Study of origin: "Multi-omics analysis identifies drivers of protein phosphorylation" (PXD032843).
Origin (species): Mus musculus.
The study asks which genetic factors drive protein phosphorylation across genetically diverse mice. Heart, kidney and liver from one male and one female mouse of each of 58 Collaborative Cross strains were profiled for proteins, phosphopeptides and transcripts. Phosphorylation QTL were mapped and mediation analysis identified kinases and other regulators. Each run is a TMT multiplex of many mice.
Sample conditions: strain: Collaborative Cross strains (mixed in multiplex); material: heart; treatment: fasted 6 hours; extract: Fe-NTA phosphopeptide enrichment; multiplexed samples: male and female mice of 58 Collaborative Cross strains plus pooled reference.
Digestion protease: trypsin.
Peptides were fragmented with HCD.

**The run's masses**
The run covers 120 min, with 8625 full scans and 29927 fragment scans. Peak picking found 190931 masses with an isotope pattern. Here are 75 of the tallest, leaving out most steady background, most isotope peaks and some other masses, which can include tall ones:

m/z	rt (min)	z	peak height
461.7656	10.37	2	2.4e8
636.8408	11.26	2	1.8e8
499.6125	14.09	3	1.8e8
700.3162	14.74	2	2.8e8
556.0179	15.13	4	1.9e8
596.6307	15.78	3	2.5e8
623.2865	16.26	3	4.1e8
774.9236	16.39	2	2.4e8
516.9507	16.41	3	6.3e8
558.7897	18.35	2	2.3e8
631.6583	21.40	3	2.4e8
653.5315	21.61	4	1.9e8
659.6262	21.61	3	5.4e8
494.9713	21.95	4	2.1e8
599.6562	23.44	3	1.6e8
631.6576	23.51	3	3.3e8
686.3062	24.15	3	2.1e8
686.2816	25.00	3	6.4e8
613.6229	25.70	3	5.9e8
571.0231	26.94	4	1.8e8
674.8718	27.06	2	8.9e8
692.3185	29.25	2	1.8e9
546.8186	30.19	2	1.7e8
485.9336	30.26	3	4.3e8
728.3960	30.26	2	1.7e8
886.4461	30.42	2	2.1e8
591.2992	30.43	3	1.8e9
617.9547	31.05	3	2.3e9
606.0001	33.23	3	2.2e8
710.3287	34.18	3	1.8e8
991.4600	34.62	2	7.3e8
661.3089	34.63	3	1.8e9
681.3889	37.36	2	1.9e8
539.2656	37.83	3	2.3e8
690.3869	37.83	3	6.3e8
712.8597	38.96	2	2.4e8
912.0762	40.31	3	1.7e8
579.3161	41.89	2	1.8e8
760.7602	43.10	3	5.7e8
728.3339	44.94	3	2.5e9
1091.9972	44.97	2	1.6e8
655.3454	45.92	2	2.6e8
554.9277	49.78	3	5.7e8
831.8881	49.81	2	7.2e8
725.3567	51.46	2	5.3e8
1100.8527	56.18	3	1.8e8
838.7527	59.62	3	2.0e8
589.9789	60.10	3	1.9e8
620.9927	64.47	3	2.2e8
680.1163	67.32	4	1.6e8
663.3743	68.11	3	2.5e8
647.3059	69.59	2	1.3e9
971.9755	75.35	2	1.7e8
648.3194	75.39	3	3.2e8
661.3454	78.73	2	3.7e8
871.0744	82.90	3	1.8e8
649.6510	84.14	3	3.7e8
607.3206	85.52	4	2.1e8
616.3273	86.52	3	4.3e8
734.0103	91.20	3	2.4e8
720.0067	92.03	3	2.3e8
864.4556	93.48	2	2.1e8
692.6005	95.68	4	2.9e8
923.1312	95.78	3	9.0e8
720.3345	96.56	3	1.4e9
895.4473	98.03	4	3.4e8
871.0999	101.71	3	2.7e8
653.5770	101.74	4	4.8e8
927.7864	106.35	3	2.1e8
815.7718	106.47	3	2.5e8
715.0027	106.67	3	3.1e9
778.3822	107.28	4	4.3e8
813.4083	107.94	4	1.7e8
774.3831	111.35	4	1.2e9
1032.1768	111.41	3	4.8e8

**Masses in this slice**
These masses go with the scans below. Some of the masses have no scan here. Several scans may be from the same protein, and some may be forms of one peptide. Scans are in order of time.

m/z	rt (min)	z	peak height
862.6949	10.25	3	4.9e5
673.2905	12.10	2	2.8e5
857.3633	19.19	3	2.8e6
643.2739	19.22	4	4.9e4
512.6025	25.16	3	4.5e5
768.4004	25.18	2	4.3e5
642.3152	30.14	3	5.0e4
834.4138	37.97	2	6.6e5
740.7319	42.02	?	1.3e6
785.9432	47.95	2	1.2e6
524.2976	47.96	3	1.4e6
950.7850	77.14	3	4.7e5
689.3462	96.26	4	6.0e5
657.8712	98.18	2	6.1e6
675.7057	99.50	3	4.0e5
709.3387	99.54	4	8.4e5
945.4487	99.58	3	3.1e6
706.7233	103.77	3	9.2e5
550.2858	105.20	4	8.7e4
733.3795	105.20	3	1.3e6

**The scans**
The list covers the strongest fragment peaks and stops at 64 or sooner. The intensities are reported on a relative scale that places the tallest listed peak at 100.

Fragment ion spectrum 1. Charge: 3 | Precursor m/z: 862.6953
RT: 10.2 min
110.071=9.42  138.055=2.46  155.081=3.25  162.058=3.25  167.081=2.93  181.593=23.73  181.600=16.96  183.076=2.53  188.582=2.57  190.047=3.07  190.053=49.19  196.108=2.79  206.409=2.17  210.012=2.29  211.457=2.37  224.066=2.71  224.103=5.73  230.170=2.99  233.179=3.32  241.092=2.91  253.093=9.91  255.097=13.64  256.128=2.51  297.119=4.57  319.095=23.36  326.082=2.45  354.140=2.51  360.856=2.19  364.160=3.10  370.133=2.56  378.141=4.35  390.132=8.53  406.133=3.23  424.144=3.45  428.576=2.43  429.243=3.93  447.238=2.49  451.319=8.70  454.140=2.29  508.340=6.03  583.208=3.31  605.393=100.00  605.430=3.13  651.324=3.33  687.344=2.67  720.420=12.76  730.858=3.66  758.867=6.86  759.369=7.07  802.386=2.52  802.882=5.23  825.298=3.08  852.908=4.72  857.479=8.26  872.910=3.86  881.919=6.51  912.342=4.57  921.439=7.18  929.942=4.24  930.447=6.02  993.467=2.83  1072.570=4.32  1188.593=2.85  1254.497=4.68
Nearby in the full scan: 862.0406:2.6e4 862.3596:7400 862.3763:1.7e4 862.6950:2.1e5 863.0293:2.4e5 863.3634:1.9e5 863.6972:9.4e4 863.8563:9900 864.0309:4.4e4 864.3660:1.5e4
Putative peptide: (+42.01)-M(+15.99)EANGS(+79.97)PGTSGSANDSQHDPGK(+304.21)
Confidence: 99%
Alternative assignments: none in contention
From: RNA-binding protein Musashi homolog 2 (Msi2, Q920Q6)
Explained peaks:
imm H	110.071
PG internal	155.081
a1	162.058
b1	190.053
HD internal	253.093
b2-CH4SO	255.097
PGT internal	256.128
b2	319.095
b3	390.132
y5^2	429.243
y1	451.319
y2	508.340
y3	605.393
y9^2	651.324
y4	720.420
y12^2	758.867
y12^2 M+1	759.369
y13^2	802.386
y14^2	852.908
y5	857.479
y15-NH3^2	872.910
y16-NH3^2	921.439
y16^2	929.942
y16^2 M+1	930.447
y7	1072.570

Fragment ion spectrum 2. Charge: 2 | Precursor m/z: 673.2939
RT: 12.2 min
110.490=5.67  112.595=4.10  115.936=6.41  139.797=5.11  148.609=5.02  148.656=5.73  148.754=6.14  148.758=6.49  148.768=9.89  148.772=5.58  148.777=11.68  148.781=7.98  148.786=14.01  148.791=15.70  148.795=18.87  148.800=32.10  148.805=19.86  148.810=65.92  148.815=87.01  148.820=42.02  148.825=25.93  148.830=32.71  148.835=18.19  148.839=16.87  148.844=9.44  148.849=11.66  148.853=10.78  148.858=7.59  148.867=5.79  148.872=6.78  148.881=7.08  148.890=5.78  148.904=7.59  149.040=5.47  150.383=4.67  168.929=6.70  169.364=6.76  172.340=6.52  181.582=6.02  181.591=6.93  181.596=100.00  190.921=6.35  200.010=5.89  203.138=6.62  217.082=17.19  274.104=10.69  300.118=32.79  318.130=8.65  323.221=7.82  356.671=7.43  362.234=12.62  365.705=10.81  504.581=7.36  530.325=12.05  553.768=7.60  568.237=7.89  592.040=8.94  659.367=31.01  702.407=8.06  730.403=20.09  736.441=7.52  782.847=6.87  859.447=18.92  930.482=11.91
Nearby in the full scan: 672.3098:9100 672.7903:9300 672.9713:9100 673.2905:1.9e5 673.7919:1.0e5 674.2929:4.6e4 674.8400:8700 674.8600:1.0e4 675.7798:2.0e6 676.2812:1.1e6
Putative peptide: (+304.21)-GPAEAEATT(+79.97)D
Confidence: 70%
Alternative assignments: (+304.21)-GPAEAEAT(+79.97)TD - 20%
From: Twinfilin-1 (Twf1, Q91YR1)
Explained peaks under the best match:
y2-H3PO4	217.082
y3-H3PO4	318.130
b1	362.234
b3	530.325
b4	659.367
a5	702.407
b5	730.403
b6	859.447
b7	930.482

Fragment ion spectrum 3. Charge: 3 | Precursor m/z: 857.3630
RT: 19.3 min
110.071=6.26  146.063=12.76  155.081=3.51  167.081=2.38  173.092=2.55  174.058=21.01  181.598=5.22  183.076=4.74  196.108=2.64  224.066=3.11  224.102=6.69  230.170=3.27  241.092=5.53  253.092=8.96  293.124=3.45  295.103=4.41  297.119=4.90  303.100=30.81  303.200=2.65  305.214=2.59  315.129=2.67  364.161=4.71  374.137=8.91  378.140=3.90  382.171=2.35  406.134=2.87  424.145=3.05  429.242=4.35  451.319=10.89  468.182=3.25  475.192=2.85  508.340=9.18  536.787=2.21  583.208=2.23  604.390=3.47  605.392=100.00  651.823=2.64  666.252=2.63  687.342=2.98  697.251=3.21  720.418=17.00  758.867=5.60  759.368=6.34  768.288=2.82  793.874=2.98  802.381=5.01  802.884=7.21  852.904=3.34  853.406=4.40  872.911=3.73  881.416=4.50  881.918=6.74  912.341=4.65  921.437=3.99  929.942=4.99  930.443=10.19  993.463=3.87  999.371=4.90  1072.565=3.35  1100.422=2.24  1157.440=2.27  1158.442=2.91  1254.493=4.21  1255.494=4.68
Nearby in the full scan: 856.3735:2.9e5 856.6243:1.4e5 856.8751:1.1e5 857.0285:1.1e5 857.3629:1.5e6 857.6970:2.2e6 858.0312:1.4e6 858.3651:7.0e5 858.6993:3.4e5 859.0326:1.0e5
Relative to scan 1, the neutral mass is about 16.00 Da lighter. The peaks in common include scan 1's y3, y4, y5^2, y7, y12^2, y13^2, y14^2 and y16^2. Shifted by that mass: scan 1's b1 to 174.058, b2 to 303.100, b3 to 374.137.
Putative peptide: (+42.01)-MEANGS(+79.97)PGTSGSANDSQHDPGK(+304.21)
Confidence: 99%
Alternative assignments: none in contention
From: RNA-binding protein Musashi homolog 2 (Msi2, Q920Q6)
Explained peaks:
imm H	110.071
a1	146.063
PG internal	155.081
b1	174.058
HD internal	253.092
EAN-H2O internal	297.119
b2	303.100
y3^2	303.200
whole tag	305.214
EAN internal	315.129
b3	374.137
y5^2	429.242
y1	451.319
DSQH internal	468.182
y2	508.340
y7^2	536.787
y3	605.392
y4	720.418
y12^2	758.867
y12^2 M+1	759.368
b8-H3PO4	768.288
y13-NH3^2	793.874
y13^2	802.381
y13^2 M+1	802.884
y14^2	852.904
y14^2 M+1	853.406
y15-NH3^2	872.911
y15^2	881.416
y15^2 M+1	881.918
y16-NH3^2	921.437
y16^2	929.942
y16^2 M+1	930.443
y7	1072.565
b12-H3PO4	1100.422

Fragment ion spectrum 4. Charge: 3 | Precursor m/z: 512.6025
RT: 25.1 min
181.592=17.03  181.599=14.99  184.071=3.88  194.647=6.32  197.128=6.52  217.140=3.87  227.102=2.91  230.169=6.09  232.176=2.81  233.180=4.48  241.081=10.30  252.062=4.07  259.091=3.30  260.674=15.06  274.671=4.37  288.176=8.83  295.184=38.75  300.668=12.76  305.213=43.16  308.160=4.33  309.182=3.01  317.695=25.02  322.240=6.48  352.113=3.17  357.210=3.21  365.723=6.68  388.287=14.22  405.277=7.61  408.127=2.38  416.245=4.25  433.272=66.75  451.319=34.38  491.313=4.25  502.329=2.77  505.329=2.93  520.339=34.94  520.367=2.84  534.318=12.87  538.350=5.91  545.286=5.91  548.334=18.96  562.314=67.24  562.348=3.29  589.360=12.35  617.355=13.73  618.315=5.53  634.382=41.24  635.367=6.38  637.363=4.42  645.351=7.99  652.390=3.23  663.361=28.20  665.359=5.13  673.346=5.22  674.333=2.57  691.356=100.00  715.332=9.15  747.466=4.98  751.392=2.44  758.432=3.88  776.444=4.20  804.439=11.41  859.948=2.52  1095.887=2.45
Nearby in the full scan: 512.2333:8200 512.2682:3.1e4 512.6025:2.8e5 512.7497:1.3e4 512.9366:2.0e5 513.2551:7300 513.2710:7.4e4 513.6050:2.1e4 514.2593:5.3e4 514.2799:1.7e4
Putative peptide: (+304.21)-QEELNS(+79.97)K(+304.21)
Confidence: 95%
Alternative assignments: none in contention
From: Myosin light chain 3 (Myl3, P09542)
Explained peaks:
EE-H2O internal	241.081
EE internal	259.091
y2-H3PO4^2	260.674
whole tag	305.213
y3-H3PO4^2	317.695
a1	405.277
b1	433.272
y1	451.319
y2-H3PO4	520.339
a2	534.318
b2-NH3	545.286
b2	562.314
y2	618.315
y3-H3PO4	634.382
a3	663.361
b3-H2O	673.346
b3-NH3	674.333
b3	691.356
y3-NH3	715.332
y4-H3PO4	747.466
a4	776.444
b4	804.439

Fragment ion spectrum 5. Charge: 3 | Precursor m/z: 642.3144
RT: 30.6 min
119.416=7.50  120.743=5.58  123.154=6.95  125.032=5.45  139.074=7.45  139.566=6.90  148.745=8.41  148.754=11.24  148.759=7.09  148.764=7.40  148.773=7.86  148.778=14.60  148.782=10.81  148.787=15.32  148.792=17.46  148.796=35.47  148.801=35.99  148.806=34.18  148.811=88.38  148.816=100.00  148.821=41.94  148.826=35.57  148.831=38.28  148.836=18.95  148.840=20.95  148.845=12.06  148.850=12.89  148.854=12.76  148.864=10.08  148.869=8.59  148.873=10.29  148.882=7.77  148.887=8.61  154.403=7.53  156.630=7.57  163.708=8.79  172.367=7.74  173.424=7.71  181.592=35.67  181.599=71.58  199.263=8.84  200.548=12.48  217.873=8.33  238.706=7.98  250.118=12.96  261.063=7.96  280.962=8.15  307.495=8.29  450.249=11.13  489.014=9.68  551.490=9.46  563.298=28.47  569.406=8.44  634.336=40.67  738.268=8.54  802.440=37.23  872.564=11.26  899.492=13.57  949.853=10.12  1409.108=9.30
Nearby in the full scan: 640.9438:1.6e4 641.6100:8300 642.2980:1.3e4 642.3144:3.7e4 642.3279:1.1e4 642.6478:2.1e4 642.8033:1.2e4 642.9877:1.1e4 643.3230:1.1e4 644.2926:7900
Putative peptide: (+304.21)-EEAPQS(+79.97)PPASSATLR
Confidence: 90%
Alternative assignments: none in contention
From: Protocadherin-12 (Pcdh12, O55134)
Explained peaks:
y9^2	450.249
b2	563.298
b3	634.336
y8	802.440
y9	899.492

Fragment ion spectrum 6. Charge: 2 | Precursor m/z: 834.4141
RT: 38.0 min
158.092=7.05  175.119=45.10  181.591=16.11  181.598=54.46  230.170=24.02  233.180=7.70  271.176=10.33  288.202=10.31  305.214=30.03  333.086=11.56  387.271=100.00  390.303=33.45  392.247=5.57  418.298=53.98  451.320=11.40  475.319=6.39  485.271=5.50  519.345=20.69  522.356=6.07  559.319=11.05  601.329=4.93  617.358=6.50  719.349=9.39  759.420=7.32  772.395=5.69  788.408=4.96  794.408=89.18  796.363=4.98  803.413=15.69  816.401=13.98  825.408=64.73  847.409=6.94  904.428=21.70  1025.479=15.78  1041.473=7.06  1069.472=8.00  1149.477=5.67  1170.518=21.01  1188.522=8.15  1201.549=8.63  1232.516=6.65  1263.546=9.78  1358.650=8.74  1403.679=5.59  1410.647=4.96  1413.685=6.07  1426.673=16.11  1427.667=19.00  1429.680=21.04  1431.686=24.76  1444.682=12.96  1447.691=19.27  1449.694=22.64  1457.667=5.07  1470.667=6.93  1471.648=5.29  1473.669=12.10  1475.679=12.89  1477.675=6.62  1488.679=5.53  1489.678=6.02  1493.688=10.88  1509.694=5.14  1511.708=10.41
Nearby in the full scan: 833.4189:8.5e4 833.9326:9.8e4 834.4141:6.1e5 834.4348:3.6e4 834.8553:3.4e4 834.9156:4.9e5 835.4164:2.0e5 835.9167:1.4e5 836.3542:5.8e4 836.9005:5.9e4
Putative peptide: (+304.21)-ITY(+79.97)GQC(+57.02)GDVLR isolated at M+2
Confidence: 90%
Alternative assignments: none in contention
From: Myosin light chain 3 (Myl3, P09542) (or a close relative)
Explained peaks:
y1-NH3	158.092
y1	175.119
y2-NH3	271.176
y2	288.202
whole tag	305.214
C(+57.02)GD internal	333.086
y3	387.271
a1	390.303
b1	418.298
y4-NH3	485.271
b2	519.345
y5	559.319
y6	719.349
y7	847.409
y8	904.428
b10-H2O	1473.669

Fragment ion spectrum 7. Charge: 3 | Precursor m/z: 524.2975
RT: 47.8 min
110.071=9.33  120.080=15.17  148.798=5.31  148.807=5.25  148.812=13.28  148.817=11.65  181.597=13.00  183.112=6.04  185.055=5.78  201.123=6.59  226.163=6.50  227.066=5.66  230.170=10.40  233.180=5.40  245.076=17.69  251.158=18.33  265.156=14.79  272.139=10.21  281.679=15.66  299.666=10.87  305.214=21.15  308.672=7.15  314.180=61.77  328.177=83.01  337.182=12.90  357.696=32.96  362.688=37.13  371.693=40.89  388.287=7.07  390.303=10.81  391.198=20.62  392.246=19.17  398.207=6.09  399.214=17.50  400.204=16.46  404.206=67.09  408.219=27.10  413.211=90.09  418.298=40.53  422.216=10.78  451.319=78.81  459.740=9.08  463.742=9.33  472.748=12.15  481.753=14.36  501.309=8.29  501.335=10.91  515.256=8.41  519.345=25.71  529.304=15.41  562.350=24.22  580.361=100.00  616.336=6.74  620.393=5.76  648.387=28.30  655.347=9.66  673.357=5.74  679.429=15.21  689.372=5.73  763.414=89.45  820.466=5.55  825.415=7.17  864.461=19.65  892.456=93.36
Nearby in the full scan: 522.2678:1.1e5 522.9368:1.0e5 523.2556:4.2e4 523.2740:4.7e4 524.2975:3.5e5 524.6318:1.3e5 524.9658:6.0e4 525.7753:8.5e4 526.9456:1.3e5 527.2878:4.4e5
Putative peptide: (+304.21)-LTEDEVEK(+304.21)
Confidence: 99%
Alternative assignments: none in contention
From: Myosin light chain 3 (Myl3, P09542)
Explained peaks:
y1^2	226.163
y2-H2O^2	281.679
whole tag	305.214
a1	390.303
b1	418.298
y1	451.319
b2-H2O	501.335
b2	519.345
y2-H2O	562.350
y2	580.361
a3	620.393
b3	648.387
y3	679.429
b4	763.414
a5	864.461
b5	892.456

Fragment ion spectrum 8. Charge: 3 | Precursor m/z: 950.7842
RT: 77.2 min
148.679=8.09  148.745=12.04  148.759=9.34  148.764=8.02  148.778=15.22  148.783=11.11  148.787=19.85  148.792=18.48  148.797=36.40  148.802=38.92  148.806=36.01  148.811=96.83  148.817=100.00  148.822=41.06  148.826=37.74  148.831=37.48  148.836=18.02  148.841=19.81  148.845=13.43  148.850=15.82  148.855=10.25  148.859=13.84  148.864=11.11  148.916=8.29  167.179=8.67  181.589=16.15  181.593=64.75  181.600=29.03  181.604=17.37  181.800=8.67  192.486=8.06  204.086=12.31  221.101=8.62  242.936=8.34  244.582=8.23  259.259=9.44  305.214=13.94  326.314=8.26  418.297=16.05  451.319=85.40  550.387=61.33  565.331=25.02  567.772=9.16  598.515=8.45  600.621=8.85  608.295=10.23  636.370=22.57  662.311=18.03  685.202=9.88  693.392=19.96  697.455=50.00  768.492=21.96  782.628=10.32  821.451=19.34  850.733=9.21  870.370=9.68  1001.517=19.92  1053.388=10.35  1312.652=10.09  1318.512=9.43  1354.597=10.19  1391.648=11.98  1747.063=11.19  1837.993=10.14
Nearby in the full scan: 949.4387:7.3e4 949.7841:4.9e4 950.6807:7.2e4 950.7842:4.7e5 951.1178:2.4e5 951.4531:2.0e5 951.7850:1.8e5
Putative peptide: (+304.21)-LM(+15.99)AGQEDSNGC(+57.02)INY(+79.97)EAFVK(+304.21)
Confidence: 75%
Alternative assignments: (+304.21)-LM(+15.99)AGQEDS(+79.97)NGC(+57.02)INYEAFVK(+304.21) - 25%
From: Myosin light chain 3 (Myl3, P09542)
Explained peaks under the best match:
whole tag	305.214
b1	418.297
y1	451.319
y2	550.387
b2	565.331
b3	636.370
b4	693.392
y3	697.455
y4	768.492
b5	821.451
b7-CH4SO	1001.517

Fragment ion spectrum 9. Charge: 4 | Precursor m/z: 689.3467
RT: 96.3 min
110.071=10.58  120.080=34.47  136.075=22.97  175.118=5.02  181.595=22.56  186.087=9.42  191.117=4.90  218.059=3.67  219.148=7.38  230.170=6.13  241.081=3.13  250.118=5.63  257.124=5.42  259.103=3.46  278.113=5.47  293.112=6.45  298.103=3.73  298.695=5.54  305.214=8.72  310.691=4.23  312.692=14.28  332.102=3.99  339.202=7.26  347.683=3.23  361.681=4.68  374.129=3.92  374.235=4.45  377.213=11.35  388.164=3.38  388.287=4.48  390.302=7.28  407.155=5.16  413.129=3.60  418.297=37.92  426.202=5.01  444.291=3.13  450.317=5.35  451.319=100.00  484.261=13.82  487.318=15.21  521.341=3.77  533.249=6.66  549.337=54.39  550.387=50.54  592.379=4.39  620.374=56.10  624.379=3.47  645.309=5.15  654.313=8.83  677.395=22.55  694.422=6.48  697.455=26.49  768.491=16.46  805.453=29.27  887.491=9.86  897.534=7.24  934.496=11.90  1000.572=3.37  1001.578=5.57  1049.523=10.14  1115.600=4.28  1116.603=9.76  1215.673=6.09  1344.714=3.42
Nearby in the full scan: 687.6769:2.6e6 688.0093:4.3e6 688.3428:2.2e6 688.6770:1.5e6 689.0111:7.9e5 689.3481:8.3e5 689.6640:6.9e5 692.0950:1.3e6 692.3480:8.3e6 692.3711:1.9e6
Putative peptide: (+304.21)-LMAGQEDSNGC(+57.02)INYEAFVK(+304.21)
Confidence: 99%
Alternative assignments: none in contention
From: Myosin light chain 3 (Myl3, P09542)
Explained peaks:
imm F	120.080
imm Y	136.075
GQ internal	186.087
GC(+57.02) internal	218.059
NY-CO internal	250.118
AGQ internal	257.124
SNG internal	259.103
NY internal	278.113
YE internal	293.112
whole tag	305.214
NGC(+57.02) internal	332.102
DSNG internal	374.129
C(+57.02)IN internal	388.164
a1	390.302
NYE internal	407.155
b1	418.297
y1	451.319
a2	521.341
b2	549.337
y2	550.387
a3	592.379
b3	620.374
b4	677.395
y3	697.455
y4	768.491
b5	805.453
y5	897.534
b6	934.496
b7	1049.523

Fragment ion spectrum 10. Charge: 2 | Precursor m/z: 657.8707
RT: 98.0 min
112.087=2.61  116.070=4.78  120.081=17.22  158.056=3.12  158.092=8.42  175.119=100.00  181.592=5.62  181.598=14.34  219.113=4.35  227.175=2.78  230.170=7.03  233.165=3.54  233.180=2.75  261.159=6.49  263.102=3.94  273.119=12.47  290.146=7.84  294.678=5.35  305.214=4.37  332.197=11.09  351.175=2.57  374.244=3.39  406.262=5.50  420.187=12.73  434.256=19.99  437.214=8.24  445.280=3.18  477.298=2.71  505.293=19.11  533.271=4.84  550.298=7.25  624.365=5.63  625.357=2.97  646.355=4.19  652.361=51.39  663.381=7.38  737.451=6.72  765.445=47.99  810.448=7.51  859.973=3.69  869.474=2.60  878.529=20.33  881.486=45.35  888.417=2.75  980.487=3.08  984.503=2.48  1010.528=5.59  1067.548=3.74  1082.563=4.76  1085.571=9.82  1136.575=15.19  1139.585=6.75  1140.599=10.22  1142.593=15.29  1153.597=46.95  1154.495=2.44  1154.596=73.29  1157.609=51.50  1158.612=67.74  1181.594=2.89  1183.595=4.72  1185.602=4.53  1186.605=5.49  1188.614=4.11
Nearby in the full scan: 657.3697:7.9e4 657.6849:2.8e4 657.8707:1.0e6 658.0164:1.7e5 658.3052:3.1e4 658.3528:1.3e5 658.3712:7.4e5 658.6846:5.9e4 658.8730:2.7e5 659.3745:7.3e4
Putative peptide: (+304.21)-EAFLLFDR
Confidence: 99%
Alternative assignments: none in contention
From: Myosin light chain 3 (Myl3, P09542) (or a close relative)
Explained peaks:
imm R-NH3	112.087
imm F	120.081
y1-NH3	158.092
y1	175.119
AF internal	219.113
LL internal	227.175
FL-CO internal	233.165
FL internal	261.159
FD internal	263.102
y2-NH3	273.119
y2	290.146
whole tag	305.214
y5^2	332.197
FLL internal	374.244
a1	406.262
y3-NH3	420.187
b1	434.256
y3	437.214
AFLL internal	445.280
a2	477.298
b2	505.293
y4-NH3	533.271
y4	550.298
a3	624.365
y5-NH3	646.355
b3	652.361
y5	663.381
a4	737.451
b4	765.445
y6	810.448
b5	878.529
y7	881.486

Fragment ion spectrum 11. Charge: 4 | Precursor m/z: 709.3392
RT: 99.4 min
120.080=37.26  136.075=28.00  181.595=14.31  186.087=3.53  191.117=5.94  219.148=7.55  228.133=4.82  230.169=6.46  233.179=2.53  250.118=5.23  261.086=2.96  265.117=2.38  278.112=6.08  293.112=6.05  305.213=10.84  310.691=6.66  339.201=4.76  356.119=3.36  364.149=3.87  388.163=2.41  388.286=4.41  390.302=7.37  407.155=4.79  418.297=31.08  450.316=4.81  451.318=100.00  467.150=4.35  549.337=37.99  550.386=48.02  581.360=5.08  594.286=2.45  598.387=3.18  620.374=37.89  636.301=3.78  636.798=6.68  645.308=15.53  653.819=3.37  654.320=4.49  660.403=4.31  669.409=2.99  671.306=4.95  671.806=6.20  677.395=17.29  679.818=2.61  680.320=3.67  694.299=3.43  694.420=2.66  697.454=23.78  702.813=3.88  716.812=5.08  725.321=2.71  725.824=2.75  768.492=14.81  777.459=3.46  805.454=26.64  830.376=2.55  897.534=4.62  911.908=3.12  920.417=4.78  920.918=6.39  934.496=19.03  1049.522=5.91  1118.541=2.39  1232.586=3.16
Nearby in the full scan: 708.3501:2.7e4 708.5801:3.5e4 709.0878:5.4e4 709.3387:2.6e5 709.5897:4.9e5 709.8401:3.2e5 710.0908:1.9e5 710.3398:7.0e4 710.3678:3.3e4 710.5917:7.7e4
Relative to scan 9, this peptide measures about 79.97 Da heavier. The peaks in common include that scan's b5, b6, b7, y1, y2, y3, y4 and y5.
Putative peptide: (+304.21)-LMAGQEDS(+79.97)NGC(+57.02)INYEAFVK(+304.21)
Confidence: 99%
Alternative assignments: none in contention
From: Myosin light chain 3 (Myl3, P09542)
Explained peaks:
imm F	120.080
imm Y	136.075
GQ internal	186.087
IN internal	228.133
NY-CO internal	250.118
YE-CO internal	265.117
NY internal	278.112
YE internal	293.112
whole tag	305.213
YEA internal	364.149
C(+57.02)IN internal	388.163
a1	390.302
NYE internal	407.155
b1	418.297
y1	451.318
b2	549.337
y2	550.386
b3	620.374
b4	677.395
y3	697.454
y4	768.492
a5	777.459
b5	805.454
y5	897.534
b6	934.496
b7	1049.522
b8-H3PO4	1118.541
b9-H3PO4	1232.586

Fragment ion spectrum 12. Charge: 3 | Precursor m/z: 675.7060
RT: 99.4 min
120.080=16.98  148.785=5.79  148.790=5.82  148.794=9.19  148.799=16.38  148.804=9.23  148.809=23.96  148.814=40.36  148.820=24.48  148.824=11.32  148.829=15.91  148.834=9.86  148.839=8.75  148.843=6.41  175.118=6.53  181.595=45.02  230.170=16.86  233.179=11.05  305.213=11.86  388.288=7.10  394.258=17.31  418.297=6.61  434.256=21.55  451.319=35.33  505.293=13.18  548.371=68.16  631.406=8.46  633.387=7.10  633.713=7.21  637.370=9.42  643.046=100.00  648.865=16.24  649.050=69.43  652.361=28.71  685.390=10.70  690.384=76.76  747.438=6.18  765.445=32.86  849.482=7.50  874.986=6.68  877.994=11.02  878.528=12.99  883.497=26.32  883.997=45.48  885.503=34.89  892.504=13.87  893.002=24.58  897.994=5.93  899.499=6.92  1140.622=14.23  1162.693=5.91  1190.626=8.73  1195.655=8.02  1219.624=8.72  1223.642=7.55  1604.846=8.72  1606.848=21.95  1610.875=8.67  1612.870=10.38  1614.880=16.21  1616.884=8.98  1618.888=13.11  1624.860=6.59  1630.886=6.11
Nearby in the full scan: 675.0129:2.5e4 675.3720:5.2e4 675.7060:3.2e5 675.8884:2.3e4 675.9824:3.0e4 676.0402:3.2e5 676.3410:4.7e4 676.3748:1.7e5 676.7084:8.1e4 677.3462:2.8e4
Relative to scan 10, this peptide measures about 710.37 Da heavier. Recurring here: that scan's b1, b2, b3, b4 and b5.
Putative peptide: (+304.21)-EAFLLFDRT(+79.97)PK(+304.21)
Confidence: 99%
Alternative assignments: none in contention
From: Myosin light chain 3 (Myl3, P09542)
Explained peaks:
imm F	120.080
whole tag	305.213
y4-H3PO4^2	394.258
b1	434.256
y1	451.319
b2	505.293
y2	548.371
y3-H3PO4	631.406
p-H3PO4^3	643.046
b8^2	648.865
b3	652.361
b9-H3PO4^2	690.384
b4-H2O	747.438
b4	765.445
b5	878.528
b7	1140.622
y7-H3PO4	1162.693

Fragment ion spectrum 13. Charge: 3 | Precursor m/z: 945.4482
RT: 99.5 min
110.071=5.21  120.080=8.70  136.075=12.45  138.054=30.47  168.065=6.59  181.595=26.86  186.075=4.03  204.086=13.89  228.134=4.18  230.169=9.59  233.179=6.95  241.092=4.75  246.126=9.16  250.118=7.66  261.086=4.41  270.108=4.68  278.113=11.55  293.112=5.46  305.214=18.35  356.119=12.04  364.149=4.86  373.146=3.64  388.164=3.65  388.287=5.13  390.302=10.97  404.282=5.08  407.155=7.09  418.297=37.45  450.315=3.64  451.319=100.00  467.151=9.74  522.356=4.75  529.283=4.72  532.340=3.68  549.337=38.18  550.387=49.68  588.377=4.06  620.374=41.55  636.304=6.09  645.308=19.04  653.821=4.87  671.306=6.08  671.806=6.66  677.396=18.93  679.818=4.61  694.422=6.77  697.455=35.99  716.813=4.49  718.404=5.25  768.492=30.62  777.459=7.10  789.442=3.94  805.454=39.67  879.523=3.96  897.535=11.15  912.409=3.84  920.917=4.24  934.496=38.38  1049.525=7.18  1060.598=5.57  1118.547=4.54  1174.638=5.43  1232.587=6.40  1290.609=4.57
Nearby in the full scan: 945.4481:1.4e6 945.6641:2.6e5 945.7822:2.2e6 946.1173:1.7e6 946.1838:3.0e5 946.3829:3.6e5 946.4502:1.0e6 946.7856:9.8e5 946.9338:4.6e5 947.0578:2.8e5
The same neutral mass as scan 11, at another charge and at about the same time. The peaks in common include scan 11's b5, b6, b7, y1, y2, y3, y4 and y5.
Putative peptide: (+304.21)-LMAGQEDS(+79.97)NGC(+57.02)INYEAFVK(+304.21)
Confidence: 99%
Alternative assignments: none in contention
From: Myosin light chain 3 (Myl3, P09542)
Explained peaks:
imm F	120.080
imm Y	136.075
IN internal	228.134
NY-CO internal	250.118
NY internal	278.113
YE internal	293.112
whole tag	305.214
YEA internal	364.149
C(+57.02)IN internal	388.164
a1	390.302
NYE internal	407.155
b1	418.297
y1	451.319
b2	549.337
y2	550.387
b3	620.374
b4	677.396
y3	697.455
y4	768.492
a5	777.459
b5	805.454
y5-H2O	879.523
y5	897.535
b6	934.496
b7	1049.525
y6	1060.598
b8-H3PO4	1118.547
y7	1174.638
b9-H3PO4	1232.587

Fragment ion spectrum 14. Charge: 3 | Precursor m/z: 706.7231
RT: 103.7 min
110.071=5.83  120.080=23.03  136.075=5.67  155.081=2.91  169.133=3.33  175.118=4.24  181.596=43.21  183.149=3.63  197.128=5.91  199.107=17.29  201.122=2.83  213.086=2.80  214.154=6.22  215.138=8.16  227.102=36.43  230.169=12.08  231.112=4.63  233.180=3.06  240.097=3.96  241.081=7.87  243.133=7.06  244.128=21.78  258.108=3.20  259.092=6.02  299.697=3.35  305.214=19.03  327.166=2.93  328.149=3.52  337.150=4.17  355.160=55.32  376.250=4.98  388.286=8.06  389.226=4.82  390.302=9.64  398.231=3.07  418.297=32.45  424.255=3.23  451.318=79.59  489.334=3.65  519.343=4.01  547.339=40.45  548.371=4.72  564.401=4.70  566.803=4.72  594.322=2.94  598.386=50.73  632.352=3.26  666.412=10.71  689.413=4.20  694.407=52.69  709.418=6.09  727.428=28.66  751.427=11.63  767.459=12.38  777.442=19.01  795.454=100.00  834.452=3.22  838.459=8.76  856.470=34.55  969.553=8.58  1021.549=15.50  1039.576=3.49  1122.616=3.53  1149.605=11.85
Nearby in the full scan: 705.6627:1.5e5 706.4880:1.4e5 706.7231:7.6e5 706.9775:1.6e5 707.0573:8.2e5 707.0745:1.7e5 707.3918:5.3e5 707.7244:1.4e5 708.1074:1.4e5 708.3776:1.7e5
Putative peptide: (+304.21)-IEFTPEQIEEFK(+304.21)
Confidence: 99%
Alternative assignments: none in contention
From: Myosin light chain 3 (Myl3, P09542)
Explained peaks:
imm F	120.080
TP internal	199.107
IE-CO internal	215.138
PE internal	227.102
EQ-H2O internal	240.097
EE-H2O internal	241.081
IE internal	243.133
EQ internal	258.108
EE internal	259.092
y2^2	299.697
whole tag	305.214
TPE internal	328.149
PEQ-H2O internal	337.150
PEQ internal	355.160
a1	390.302
b1	418.297
y1	451.318
a2	519.343
b2	547.339
y2	598.386
a3	666.412
b3	694.407
y3-H2O	709.418
y3	727.428
a4	767.459
b4-H2O	777.442
b4	795.454
y4-H2O	838.459
y4	856.470
y5	969.553
b6	1021.549
b7	1149.605

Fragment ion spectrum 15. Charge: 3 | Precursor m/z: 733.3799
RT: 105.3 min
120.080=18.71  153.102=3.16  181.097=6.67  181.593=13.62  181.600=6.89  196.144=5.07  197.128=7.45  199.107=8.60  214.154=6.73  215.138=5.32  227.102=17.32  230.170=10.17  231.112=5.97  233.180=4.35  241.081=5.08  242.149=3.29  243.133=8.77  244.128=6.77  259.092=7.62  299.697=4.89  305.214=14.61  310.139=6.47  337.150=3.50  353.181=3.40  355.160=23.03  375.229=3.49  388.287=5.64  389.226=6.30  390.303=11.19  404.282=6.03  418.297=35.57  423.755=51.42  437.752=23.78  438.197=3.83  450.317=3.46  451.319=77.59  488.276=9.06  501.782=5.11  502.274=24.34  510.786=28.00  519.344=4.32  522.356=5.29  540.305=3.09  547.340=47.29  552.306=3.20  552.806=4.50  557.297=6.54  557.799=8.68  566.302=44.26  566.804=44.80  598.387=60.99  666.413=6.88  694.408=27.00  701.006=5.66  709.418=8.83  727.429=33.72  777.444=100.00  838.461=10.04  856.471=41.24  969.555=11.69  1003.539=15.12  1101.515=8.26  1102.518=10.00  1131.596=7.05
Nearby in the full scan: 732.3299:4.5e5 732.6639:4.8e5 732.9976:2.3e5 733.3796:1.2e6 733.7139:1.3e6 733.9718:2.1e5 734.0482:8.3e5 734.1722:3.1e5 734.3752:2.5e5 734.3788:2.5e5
Against scan 14, this peptide measures about 79.97 Da heavier. The peaks in common include that scan's b2, b3, y1, y2, y2^2, y3, y4 and y5. Moved by the same mass: scan 14's b6 to 1101.515.
Putative peptide: (+304.21)-IEFT(+79.97)PEQIEEFK(+304.21)
Confidence: 99%
Alternative assignments: none in contention
From: Myosin light chain 3 (Myl3, P09542)
Explained peaks:
imm F	120.080
PE-CO internal	199.107
QI-CO internal	214.154
IE-CO internal	215.138
PE internal	227.102
EE-H2O internal	241.081
QI internal	242.149
IE internal	243.133
EE internal	259.092
y2^2	299.697
whole tag	305.214
PEQ-H2O internal	337.150
PEQ internal	355.160
a1	390.303
b1	418.297
y1	451.319
a2	519.344
y6-H2O^2	540.305
b2	547.340
y2	598.387
a3	666.413
b3	694.408
y3-H2O	709.418
y3	727.429
b4-H3PO4	777.444
y4-H2O	838.461
y4	856.471
y5	969.555
b6-H3PO4	1003.539
b6	1101.515
b6 M+1	1102.518
b7-H3PO4	1131.596

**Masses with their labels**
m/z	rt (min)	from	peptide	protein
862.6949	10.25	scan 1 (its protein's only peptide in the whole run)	(+42.01)-M(+15.99)EANGS(+79.97)PGTSGSANDSQHDPGK(+304.21)	Msi2 (rests on one peptide)
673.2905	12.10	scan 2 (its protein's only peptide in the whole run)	(+304.21)-GPAEAEATT(+79.97)D (site uncertain)	Twf1 (rests on one peptide)
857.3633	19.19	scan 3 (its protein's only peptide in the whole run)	(+42.01)-MEANGS(+79.97)PGTSGSANDSQHDPGK(+304.21)	Msi2 (rests on one peptide)
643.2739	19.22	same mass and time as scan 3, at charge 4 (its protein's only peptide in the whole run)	(+42.01)-MEANGS(+79.97)PGTSGSANDSQHDPGK(+304.21)	Msi2 (rests on one peptide)
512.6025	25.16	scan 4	(+304.21)-QEELNS(+79.97)K(+304.21)	Myl3
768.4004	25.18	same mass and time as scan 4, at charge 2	(+304.21)-QEELNS(+79.97)K(+304.21)	Myl3
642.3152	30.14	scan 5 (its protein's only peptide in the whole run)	(+304.21)-EEAPQS(+79.97)PPASSATLR	Pcdh12 (rests on one peptide)
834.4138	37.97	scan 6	(+304.21)-ITY(+79.97)GQC(+57.02)GDVLR isolated at M+2	Myl3 (or a close relative)
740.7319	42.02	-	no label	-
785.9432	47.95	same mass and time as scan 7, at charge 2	(+304.21)-LTEDEVEK(+304.21)	Myl3
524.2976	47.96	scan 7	(+304.21)-LTEDEVEK(+304.21)	Myl3
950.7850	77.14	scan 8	(+304.21)-LM(+15.99)AGQEDSNGC(+57.02)INY(+79.97)EAFVK(+304.21) (site uncertain)	Myl3
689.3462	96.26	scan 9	(+304.21)-LMAGQEDSNGC(+57.02)INYEAFVK(+304.21)	Myl3
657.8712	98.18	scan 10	(+304.21)-EAFLLFDR	Myl3 (or a close relative)
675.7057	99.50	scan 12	(+304.21)-EAFLLFDRT(+79.97)PK(+304.21)	Myl3
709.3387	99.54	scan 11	(+304.21)-LMAGQEDS(+79.97)NGC(+57.02)INYEAFVK(+304.21)	Myl3
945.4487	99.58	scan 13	(+304.21)-LMAGQEDS(+79.97)NGC(+57.02)INYEAFVK(+304.21)	Myl3
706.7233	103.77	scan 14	(+304.21)-IEFTPEQIEEFK(+304.21)	Myl3
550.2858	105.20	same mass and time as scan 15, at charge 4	(+304.21)-IEFT(+79.97)PEQIEEFK(+304.21)	Myl3
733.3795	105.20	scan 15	(+304.21)-IEFT(+79.97)PEQIEEFK(+304.21)	Myl3

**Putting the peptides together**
- Scans 4, 6, 7, 8, 9, 10, 11, 12, 13, 14 and 15: 7 peptides of Myosin light chain 3 (Myl3, P09542). These scans cover residues 53-75, 80-90, 110-116 and 173-199 of its 204 residues. 2 of the peptides could also come from a close relative.